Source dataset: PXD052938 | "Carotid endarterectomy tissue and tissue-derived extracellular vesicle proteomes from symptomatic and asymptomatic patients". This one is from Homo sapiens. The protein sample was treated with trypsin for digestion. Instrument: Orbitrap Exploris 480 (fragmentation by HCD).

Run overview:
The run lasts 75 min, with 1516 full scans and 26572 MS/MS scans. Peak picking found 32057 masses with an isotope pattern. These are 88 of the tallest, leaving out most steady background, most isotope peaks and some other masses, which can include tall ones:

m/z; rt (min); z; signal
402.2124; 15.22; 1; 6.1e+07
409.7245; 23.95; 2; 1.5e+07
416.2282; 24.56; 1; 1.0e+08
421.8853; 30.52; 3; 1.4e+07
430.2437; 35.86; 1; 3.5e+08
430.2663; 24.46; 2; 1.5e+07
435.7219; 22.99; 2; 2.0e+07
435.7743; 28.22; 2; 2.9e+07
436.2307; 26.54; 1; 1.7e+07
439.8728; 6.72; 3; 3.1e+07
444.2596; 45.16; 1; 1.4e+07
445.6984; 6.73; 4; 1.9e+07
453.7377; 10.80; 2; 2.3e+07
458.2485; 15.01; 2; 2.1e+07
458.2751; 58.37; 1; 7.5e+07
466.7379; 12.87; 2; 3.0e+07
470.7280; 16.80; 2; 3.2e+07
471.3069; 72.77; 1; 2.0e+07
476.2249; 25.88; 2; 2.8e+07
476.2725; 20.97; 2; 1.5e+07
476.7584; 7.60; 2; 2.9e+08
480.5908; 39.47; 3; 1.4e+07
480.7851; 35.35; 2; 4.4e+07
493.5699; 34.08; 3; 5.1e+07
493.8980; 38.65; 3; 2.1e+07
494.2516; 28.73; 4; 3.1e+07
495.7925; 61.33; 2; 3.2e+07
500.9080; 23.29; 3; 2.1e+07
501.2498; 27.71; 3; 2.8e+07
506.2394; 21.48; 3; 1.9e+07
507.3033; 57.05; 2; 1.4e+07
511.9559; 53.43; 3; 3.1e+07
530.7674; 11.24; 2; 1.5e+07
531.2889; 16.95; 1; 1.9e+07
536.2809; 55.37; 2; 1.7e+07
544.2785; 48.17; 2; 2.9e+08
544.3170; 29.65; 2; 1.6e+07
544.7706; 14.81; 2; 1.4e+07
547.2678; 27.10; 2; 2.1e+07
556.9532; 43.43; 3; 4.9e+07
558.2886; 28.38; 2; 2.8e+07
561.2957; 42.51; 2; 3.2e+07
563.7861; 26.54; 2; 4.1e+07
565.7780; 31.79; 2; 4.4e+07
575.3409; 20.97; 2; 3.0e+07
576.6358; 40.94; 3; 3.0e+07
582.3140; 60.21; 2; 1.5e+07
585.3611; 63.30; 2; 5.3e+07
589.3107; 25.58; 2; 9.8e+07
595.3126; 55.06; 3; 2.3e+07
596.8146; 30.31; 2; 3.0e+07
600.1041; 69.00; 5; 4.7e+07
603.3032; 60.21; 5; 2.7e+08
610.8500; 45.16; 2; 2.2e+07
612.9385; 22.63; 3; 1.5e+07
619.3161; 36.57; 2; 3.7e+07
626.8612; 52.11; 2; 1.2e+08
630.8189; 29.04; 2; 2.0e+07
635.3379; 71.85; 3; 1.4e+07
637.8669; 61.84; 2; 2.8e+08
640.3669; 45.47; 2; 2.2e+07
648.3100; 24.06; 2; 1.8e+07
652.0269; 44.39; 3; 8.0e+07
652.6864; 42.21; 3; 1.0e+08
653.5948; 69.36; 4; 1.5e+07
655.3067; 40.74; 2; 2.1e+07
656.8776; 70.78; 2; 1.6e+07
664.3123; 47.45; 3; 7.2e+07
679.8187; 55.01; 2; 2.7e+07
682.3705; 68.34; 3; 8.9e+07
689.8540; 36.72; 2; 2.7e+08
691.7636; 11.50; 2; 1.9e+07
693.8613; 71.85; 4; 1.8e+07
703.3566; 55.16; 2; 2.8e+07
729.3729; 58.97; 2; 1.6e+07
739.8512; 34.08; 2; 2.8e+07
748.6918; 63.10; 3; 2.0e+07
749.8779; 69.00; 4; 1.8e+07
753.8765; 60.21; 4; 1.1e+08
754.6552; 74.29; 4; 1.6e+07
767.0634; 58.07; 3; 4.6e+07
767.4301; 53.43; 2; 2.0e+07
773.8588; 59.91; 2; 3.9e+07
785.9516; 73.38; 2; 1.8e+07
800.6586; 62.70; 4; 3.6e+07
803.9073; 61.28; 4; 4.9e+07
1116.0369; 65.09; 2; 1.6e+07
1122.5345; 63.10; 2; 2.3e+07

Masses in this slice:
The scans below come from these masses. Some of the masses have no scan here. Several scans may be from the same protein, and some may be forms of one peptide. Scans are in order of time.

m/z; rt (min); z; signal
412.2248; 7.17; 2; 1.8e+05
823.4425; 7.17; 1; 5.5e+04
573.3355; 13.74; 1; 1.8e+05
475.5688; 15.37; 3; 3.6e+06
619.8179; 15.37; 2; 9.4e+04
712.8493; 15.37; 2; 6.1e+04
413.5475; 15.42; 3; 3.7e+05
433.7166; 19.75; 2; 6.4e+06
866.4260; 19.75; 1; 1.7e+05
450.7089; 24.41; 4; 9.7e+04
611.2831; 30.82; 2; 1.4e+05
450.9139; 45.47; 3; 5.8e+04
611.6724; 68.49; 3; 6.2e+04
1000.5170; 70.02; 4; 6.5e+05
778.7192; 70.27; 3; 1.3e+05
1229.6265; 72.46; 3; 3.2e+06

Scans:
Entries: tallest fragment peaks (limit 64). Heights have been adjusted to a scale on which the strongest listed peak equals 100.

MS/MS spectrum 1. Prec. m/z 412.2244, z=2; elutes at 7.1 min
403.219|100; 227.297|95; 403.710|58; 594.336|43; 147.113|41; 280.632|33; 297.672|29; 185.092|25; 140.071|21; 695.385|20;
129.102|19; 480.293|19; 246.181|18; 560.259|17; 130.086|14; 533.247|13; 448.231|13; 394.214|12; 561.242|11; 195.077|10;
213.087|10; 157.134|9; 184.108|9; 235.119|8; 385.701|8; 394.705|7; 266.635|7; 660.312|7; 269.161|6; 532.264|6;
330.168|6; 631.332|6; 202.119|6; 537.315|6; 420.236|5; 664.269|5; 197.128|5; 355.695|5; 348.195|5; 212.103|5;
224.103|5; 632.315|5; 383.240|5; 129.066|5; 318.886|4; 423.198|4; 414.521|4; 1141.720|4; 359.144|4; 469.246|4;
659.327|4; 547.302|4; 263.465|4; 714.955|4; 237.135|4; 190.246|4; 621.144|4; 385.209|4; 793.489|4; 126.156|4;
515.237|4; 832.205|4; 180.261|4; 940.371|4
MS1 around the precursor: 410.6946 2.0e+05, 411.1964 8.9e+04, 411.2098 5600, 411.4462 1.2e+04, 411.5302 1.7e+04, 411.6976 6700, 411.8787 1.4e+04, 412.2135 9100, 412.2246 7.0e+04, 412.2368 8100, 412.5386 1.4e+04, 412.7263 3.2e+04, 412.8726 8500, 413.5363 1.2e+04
Matched peaks: 147.113 is y1 | 246.181 is y2 | 383.240 is y3 | 480.293 is y4 | 537.315 is y5 | 269.161 is y5++ | 594.336 is y6 | 297.672 is y6++ | 695.385 is y7 | 348.195 is y7++ | 129.102 is y1-H2O | 130.086 is y1-NH3 | 212.103 is b2-H2O | 213.087 is b2-NH3 | 423.198 is b5-H2O | 560.259 is b6-H2O | 561.242 is b6-NH3 | 280.632 is b6-H2O++ | 659.327 is b7-H2O | 660.312 is b7-NH3 | 330.168 is b7-H2O++ | 202.119 is a2 | 403.219 is precursor-H2O++ | 403.710 is precursor-NH3++ | 235.119 is internal-PH | 237.135 is internal-HV
Leading candidate: QTGGPHVK (very high, 99%)

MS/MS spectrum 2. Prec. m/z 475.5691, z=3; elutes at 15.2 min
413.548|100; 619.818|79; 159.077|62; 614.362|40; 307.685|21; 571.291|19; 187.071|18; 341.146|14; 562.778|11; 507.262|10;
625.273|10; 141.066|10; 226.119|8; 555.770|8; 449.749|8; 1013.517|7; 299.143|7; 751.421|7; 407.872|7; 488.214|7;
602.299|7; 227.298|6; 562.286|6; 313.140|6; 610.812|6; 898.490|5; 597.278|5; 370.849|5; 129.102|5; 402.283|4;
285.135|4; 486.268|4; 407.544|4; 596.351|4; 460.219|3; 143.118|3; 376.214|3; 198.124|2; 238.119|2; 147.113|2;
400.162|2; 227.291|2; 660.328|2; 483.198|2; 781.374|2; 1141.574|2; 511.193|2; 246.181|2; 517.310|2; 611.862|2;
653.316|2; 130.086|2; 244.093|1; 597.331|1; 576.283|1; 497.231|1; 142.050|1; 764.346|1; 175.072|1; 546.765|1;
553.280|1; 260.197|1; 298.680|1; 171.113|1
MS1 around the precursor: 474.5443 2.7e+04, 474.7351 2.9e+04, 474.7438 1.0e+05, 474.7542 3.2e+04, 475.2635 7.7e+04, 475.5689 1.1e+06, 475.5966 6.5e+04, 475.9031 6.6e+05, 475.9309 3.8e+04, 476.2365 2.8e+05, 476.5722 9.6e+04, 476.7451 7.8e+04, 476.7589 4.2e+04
Matched peaks: 147.113 is y1 | 246.181 is y2 | 402.283 is y3 | 517.310 is y4 | 614.362 is y5 | 307.685 is y5++ | 751.421 is y6 | 376.214 is y6++ | 898.490 is y7 | 449.749 is y7++ | 1013.517 is y8 | 507.262 is y8++ | 1141.574 is y9 | 571.291 is y9++ | 619.818 is y10++ | 413.548 is y10+++ | 187.071 is b2 | 129.102 is y1-H2O | 130.086 is y1-NH3 | 596.351 is y5-H2O | 597.331 is y5-NH3 | 298.680 is y5-H2O++ | 562.286 is y9-H2O++ | 562.778 is y9-NH3++ | 610.812 is y10-H2O++ | 159.077 is a2 | 198.124 is internal-PQ-CO | 226.119 is internal-PQ | 244.093 is internal-QD | 285.135 is internal-FH | 341.146 is internal-PQD | 400.162 is internal-DFH | 488.214 is internal-PQDF | 625.273 is internal-PQDFH
Leading candidate: DAPQDFHPDRVK (very high, 99%)

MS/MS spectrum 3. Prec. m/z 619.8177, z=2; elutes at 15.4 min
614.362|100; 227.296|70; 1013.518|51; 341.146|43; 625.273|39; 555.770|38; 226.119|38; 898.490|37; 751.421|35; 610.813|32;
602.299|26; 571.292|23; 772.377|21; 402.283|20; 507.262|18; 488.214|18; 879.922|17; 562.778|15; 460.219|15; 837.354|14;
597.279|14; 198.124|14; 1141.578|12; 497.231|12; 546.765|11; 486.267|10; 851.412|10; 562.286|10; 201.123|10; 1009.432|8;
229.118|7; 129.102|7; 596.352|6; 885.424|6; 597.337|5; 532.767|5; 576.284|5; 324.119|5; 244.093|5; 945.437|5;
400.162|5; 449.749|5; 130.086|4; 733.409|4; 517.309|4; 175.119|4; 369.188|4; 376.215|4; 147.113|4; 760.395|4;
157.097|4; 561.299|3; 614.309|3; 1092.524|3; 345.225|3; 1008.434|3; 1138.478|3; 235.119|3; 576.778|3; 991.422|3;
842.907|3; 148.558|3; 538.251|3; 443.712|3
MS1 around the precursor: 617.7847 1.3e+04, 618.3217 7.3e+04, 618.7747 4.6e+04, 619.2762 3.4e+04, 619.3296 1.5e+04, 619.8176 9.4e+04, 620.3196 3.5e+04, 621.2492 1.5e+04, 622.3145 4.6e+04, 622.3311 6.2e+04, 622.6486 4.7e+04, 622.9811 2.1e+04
Against scan 2, this peptide measures about 186.06 Da lighter. The two peak together, so the shorter may have broken off the longer in the ion source. Shared peaks include scan 2's y6, y6++, y7, y7++, y8, y8++, y9 and y9++.
Matched peaks: 147.113 is y1 | 402.283 is y3 | 517.309 is y4 | 614.362 is y5 | 751.421 is y6 | 376.215 is y6++ | 898.490 is y7 | 449.749 is y7++ | 1013.518 is y8 | 507.262 is y8++ | 1141.578 is y9 | 571.292 is y9++ | 226.119 is b2 | 341.146 is b3 | 488.214 is b4 | 625.273 is b5 | 837.354 is b7 | 497.231 is b8++ | 1092.524 is b9 | 546.765 is b9++ | 129.102 is y1-H2O | 130.086 is y1-NH3 | 596.352 is y5-H2O | 597.337 is y5-NH3 | 733.409 is y6-H2O | 562.286 is y9-H2O++ | 562.778 is y9-NH3++ | 324.119 is b3-NH3 | 538.251 is b9-NH3++ | 198.124 is a2 | 460.219 is a4 | 597.279 is a5 | 610.813 is precursor-H2O++ | 235.119 is internal-HP | 244.093 is internal-QD | 369.188 is internal-PDR | 400.162 is internal-DFH
Leading candidate: PQDFHPDRVK (very high, 99%)

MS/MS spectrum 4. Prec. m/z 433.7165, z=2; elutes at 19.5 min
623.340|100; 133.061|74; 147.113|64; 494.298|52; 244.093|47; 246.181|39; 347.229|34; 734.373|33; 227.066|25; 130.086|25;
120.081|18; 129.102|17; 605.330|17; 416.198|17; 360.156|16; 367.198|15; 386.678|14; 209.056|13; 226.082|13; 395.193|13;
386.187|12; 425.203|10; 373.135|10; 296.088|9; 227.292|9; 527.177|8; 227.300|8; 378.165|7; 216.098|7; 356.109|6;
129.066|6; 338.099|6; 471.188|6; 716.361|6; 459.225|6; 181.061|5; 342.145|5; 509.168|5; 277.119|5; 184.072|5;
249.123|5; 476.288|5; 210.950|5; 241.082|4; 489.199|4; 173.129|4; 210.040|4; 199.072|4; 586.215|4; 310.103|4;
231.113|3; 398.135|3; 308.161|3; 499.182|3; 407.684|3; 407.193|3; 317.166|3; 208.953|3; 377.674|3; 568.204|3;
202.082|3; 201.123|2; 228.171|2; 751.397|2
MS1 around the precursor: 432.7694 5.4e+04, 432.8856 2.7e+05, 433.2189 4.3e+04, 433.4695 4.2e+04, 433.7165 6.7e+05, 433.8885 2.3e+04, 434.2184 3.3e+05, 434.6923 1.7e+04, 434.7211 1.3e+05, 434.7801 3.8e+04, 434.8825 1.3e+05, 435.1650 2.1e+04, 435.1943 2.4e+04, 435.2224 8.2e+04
Matched peaks: 147.113 is y1 | 246.181 is y2 | 347.229 is y3 | 494.298 is y4 | 623.340 is y5 | 751.397 is y6 | 244.093 is b2 | 373.135 is b3 | 129.102 is y1-H2O | 130.086 is y1-NH3 | 228.171 is y2-H2O | 476.288 is y4-H2O | 605.330 is y5-H2O | 734.373 is y6-NH3 | 367.198 is y6-H2O++ | 226.082 is b2-H2O | 227.066 is b2-NH3 | 356.109 is b3-NH3 | 216.098 is a2 | 425.203 is precursor-NH3++ | 173.129 is internal-TV-CO | 201.123 is internal-TV | 231.113 is internal-FT-H2O | 249.123 is internal-FT | 277.119 is internal-EF | 360.156 is internal-EFT-H2O | 378.165 is internal-EFT | 120.081 is imm(F)
Leading candidate: DQEFTVK (very high, 99%)

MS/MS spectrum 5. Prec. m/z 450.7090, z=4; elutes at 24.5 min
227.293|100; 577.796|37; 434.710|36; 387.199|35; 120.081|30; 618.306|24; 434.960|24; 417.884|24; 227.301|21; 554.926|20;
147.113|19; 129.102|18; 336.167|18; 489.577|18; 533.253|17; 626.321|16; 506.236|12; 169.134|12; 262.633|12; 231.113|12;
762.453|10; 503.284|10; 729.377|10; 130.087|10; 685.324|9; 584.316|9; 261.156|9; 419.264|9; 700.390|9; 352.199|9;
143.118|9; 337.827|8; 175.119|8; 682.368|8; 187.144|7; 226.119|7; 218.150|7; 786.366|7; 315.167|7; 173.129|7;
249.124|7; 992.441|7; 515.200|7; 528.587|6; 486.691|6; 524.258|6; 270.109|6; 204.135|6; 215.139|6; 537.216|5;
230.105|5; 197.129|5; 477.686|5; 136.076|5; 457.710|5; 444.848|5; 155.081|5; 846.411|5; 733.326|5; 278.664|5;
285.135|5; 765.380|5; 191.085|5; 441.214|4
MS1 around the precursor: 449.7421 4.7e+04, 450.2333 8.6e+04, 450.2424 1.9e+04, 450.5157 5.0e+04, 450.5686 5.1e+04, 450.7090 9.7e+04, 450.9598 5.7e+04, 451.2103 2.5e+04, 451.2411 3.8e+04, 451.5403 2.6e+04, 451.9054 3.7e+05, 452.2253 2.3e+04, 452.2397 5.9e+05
Matched peaks: 175.119 is y1 | 387.199 is y3 | 524.258 is y4 | 262.633 is y4++ | 336.167 is y5++ | 457.710 is y7++ | 506.236 is y8++ | 337.827 is y8+++ | 489.577 is y12+++ | 155.081 is b2-CH4SO | 270.109 is b3-CH4SO | 191.085 is a2 | 434.710 is precursor-CH4SO++++ | 120.081 is imm(F) | 434.960 is precursor-CH4SO++++ iso1
Leading candidate: M(+15.99)ADIRDAPQDFHPDR (high, 95%)

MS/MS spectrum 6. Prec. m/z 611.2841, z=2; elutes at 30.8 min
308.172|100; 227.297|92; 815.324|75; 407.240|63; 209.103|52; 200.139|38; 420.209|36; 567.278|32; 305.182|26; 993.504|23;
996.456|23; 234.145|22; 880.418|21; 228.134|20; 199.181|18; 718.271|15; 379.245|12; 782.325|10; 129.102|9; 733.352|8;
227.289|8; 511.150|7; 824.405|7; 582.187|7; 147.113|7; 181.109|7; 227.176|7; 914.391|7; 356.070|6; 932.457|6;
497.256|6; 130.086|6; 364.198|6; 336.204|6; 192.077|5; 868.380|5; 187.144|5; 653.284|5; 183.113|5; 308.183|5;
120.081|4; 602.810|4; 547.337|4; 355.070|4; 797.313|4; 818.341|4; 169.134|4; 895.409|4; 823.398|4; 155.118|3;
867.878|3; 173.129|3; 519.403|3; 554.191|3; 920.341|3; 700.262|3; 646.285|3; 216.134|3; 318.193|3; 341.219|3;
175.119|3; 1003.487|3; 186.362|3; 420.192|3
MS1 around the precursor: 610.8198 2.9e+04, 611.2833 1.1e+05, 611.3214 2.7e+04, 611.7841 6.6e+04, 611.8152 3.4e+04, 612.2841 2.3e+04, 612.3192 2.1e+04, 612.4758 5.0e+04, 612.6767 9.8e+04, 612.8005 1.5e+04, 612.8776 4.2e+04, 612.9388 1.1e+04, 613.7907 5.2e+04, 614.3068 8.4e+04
Matched peaks: 147.113 is y1 | 234.145 is y2 | 305.182 is y3 | 420.209 is y4 | 567.278 is y5 | 718.271 is y6 | 815.324 is y7 | 914.391 is y8 | 209.103 is b2 | 308.172 is b3 | 407.240 is b4 | 129.102 is y1-H2O | 130.086 is y1-NH3 | 216.134 is y2-H2O | 700.262 is y6-H2O | 797.313 is y7-H2O | 181.109 is a2 | 379.245 is a4 | 336.204 is internal-HVV | 511.150 is internal-PC(+47.98)FD | 582.187 is internal-PC(+47.98)FDA | 120.081 is imm(F)
Leading candidate: AHVVPC(+47.98)FDASK (high, 90%)

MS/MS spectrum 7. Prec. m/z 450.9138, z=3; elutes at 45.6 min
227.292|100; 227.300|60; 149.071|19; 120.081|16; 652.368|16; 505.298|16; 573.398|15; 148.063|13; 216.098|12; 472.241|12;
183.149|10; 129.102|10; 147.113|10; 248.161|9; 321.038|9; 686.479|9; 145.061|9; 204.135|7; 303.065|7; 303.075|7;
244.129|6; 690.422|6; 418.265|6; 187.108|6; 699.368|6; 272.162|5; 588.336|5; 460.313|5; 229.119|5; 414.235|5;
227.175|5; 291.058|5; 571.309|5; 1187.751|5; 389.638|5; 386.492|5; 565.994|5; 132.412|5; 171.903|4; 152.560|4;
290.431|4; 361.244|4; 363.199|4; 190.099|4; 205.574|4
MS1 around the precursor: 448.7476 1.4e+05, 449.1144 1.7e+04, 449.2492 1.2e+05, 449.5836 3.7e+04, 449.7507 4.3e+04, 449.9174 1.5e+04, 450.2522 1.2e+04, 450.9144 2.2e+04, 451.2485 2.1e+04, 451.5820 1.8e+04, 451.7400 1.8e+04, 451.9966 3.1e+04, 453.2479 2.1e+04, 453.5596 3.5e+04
Matched peaks: 147.113 is y1 | 248.161 is y2 | 361.244 is y3 | 418.265 is y4 | 505.298 is y5 | 652.368 is y6 | 244.129 is b2 | 472.241 is b4 | 571.309 is b5 | 699.368 is b6 | 129.102 is y1-H2O | 272.162 is internal-GLT | 120.081 is imm(F)
Leading candidate: GK(+58.01)LDVQFSGLTK (moderate, 70%)

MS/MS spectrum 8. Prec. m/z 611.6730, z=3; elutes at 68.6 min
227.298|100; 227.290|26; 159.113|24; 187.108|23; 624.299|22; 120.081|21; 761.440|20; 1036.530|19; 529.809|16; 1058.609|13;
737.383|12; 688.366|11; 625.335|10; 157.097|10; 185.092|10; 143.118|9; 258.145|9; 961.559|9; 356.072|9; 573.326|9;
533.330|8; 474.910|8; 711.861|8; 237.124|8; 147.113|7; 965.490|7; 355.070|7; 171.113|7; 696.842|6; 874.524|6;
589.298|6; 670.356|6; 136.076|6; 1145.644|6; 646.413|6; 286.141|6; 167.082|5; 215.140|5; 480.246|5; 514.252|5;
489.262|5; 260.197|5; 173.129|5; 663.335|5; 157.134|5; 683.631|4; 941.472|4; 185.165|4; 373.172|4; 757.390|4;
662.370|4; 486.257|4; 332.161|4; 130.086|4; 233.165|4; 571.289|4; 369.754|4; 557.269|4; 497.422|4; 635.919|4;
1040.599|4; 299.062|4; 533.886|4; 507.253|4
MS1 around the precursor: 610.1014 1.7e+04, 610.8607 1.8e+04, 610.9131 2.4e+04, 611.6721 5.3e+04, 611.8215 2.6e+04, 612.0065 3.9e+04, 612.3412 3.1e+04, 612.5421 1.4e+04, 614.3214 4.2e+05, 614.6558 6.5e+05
Matched peaks: 147.113 is y1 | 260.197 is y2 | 533.330 is y4 | 646.413 is y5 | 761.440 is y6 | 874.524 is y7 | 961.559 is y8 | 1058.609 is y9 | 529.809 is y9++ | 1145.644 is y10 | 573.326 is y10++ | 185.092 is b2 | 332.161 is b3 | 589.298 is b6 | 688.366 is b7 | 130.086 is y1-NH3 | 215.140 is y3-NH3++ | 1040.599 is y9-H2O | 167.082 is b2-H2O | 571.289 is b6-H2O | 670.356 is b7-H2O | 757.390 is b8-H2O | 941.472 is b10-H2O | 157.097 is a2 | 258.145 is internal-SVA | 120.081 is imm(F)
Leading candidate: SPFSVAVSPSLDLSK(+58.01)IK (moderate, 75%)

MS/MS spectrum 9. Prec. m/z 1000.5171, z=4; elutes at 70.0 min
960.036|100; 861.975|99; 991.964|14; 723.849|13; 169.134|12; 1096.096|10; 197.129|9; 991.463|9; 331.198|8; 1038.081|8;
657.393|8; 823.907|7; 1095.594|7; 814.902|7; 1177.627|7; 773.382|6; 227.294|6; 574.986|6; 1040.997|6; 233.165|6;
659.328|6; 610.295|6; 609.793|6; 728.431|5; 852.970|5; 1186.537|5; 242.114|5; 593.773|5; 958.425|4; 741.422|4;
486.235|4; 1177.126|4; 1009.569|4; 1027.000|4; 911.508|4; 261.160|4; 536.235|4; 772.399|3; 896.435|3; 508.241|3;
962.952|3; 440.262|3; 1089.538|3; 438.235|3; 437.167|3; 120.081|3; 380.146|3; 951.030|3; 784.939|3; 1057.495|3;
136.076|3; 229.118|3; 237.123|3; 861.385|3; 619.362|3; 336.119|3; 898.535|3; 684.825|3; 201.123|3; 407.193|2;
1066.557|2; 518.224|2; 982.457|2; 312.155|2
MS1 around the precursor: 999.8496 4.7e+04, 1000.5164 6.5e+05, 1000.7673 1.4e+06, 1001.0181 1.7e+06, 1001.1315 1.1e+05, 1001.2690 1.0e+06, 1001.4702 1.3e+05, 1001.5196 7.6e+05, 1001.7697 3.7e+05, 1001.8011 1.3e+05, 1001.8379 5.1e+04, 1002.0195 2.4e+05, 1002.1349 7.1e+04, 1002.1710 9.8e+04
Matched peaks: 331.198 is y3 | 657.393 is y6 | 728.431 is y7 | 898.535 is y9 | 619.362 is y12++ | 741.422 is y14++ | 784.939 is y15++ | 861.975 is y17++ | 574.986 is y17+++ | 911.508 is y18++ | 960.036 is y19++ | 1009.569 is y20++ | 1038.081 is y21++ | 1095.594 is y22++ | 1177.126 is y23++ | 261.160 is b2 | 772.399 is b6 | 1089.538 is b9 | 609.793 is b10++ | 659.328 is b11++ | 723.849 is b12++ | 773.382 is b13++ | 823.907 is b14++ | 962.952 is b16++ | 991.463 is b17++ | 1040.997 is b18++ | 852.970 is y17-H2O++ | 951.030 is y19-H2O++ | 814.902 is b14-H2O++ | 896.435 is b15-H2O++ | 982.457 is b17-H2O++ | 233.165 is a2 | 169.134 is internal-VP-CO | 197.129 is internal-VP | 201.123 is internal-VT | 229.118 is internal-EV | 242.114 is internal-PGS | 336.119 is internal-YDG | 380.146 is internal-TYD | 437.167 is internal-TYDG | 438.235 is internal-PVPGS | 486.235 is internal-PGSPF | 120.081 is imm(F) | 136.076 is imm(Y) | 610.295 is b10++ iso1 | 991.964 is b17++ iso1 | 1096.096 is y22++ iso1 | 1177.627 is y23++ iso1
Leading candidate: FLPREEGPYEVEVTYDGVPVPGSPFPLEAVAPTKPSK (very high, 99%)

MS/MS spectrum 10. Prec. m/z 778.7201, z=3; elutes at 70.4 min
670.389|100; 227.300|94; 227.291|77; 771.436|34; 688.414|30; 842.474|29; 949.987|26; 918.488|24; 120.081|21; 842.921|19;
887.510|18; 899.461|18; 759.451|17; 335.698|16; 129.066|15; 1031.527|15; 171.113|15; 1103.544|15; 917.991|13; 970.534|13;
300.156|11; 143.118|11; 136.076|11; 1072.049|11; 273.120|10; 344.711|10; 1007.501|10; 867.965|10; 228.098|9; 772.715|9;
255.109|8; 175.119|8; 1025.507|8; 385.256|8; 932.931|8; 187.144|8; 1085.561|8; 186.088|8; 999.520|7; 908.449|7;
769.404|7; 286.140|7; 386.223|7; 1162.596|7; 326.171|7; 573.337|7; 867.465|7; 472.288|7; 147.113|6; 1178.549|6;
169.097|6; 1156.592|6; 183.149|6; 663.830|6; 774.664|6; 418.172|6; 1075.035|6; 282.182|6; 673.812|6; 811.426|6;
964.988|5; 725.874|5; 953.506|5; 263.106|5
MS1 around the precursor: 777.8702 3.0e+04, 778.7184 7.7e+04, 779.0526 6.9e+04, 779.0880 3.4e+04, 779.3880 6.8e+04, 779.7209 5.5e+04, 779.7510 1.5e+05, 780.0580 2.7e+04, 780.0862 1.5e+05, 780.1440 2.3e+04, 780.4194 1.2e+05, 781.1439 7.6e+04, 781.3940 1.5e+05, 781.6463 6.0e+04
Matched peaks: no ion series assigned
Leading candidate: unknown

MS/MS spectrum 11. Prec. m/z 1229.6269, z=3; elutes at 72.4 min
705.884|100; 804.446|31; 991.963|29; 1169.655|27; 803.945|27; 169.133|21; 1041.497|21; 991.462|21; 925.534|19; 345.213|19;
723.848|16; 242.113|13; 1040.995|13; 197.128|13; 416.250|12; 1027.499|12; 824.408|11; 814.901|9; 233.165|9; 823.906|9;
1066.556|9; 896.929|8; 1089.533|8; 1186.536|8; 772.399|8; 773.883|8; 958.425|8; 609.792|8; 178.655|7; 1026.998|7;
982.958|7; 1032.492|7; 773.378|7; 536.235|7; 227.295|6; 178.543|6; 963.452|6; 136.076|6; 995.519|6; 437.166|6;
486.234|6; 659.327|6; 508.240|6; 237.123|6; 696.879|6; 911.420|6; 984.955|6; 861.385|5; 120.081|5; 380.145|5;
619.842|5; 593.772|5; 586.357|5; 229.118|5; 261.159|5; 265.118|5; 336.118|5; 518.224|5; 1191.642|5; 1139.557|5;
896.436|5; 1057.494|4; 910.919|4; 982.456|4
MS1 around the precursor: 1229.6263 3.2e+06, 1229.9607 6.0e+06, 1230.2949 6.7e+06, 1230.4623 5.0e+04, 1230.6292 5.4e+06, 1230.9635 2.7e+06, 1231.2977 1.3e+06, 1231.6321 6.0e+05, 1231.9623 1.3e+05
Compared with scan 9, the neutral mass is about 312.18 Da lighter. Shared peaks include scan 9's b9, b10++, b11++, b12++, b13++, b14++, b17++ and b18++. Moved by the same mass, divided by the ion's charge: scan 9's y6 to 345.213 (y3 here), y7 to 416.250 (y4 here), y9 to 586.357 (y6 here), y17++ to 705.884 (y14++ here), y19++ to 803.945 (y16++ here).
Matched peaks: 345.213 is y3 | 416.250 is y4 | 586.357 is y6 | 925.534 is y9 | 1169.655 is y11 | 705.884 is y14++ | 803.945 is y16++ | 261.159 is b2 | 772.399 is b6 | 1089.533 is b9 | 609.792 is b10++ | 659.327 is b11++ | 723.848 is b12++ | 773.378 is b13++ | 823.906 is b14++ | 991.462 is b17++ | 1040.995 is b18++ | 619.842 is y12-H2O++ | 696.879 is y14-H2O++ | 814.901 is b14-H2O++ | 896.436 is b15-H2O++ | 896.929 is b15-NH3++ | 982.456 is b17-H2O++ | 233.165 is a2 | 169.133 is internal-VP-CO | 197.128 is internal-VP | 229.118 is internal-EV | 237.123 is internal-TY-CO | 242.113 is internal-PGS | 265.118 is internal-TY | 336.118 is internal-YDG | 380.145 is internal-TYD | 437.166 is internal-TYDG | 486.234 is internal-PGSPF | 120.081 is imm(F) | 136.076 is imm(Y) | 773.883 is b13++ iso1 | 804.446 is y16++ iso1 | 824.408 is b14++ iso1 | 982.958 is b17-H2O++ iso1 | 991.963 is b17++ iso1 | 1041.497 is b18++ iso1
Leading candidate: FLPREEGPYEVEVTYDGVPVPGSPFPLEAVAPTK (high, 90%)

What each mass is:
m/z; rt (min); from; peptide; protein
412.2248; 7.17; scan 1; QTGGPHVK; FLNA
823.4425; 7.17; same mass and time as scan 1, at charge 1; QTGGPHVK; FLNA
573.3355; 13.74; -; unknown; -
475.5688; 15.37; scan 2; DAPQDFHPDRVK; FLNA
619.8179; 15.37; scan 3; PQDFHPDRVK; FLNA
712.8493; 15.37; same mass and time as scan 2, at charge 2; DAPQDFHPDRVK; FLNA
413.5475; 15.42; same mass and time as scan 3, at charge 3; PQDFHPDRVK; FLNA
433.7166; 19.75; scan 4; DQEFTVK; FLNA
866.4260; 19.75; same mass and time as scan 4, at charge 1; DQEFTVK; FLNA
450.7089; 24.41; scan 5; M(+15.99)ADIRDAPQDFHPDR; FLNA
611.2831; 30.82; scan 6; AHVVPC(+47.98)FDASK; FLNA
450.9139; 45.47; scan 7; GK(+58.01)LDVQFSGLTK (uncertain); FLNA, if the peptide is right
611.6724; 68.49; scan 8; SPFSVAVSPSLDLSK(+58.01)IK (uncertain); FLNA, if the peptide is right
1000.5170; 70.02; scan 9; FLPREEGPYEVEVTYDGVPVPGSPFPLEAVAPTKPSK; FLNA
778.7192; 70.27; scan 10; unknown; -
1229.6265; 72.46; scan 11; FLPREEGPYEVEVTYDGVPVPGSPFPLEAVAPTK; FLNA

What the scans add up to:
- Scans 1, 2, 3, 4, 5, 6, 9 and 11: 8 peptides of Filamin-A (FLNA, P21333). These scans cover residues 660-676, 988-994, 1033-1069, 1152-1162 and 1287-1294 of its 2647 residues. Scans 7 and 8 may belong here too.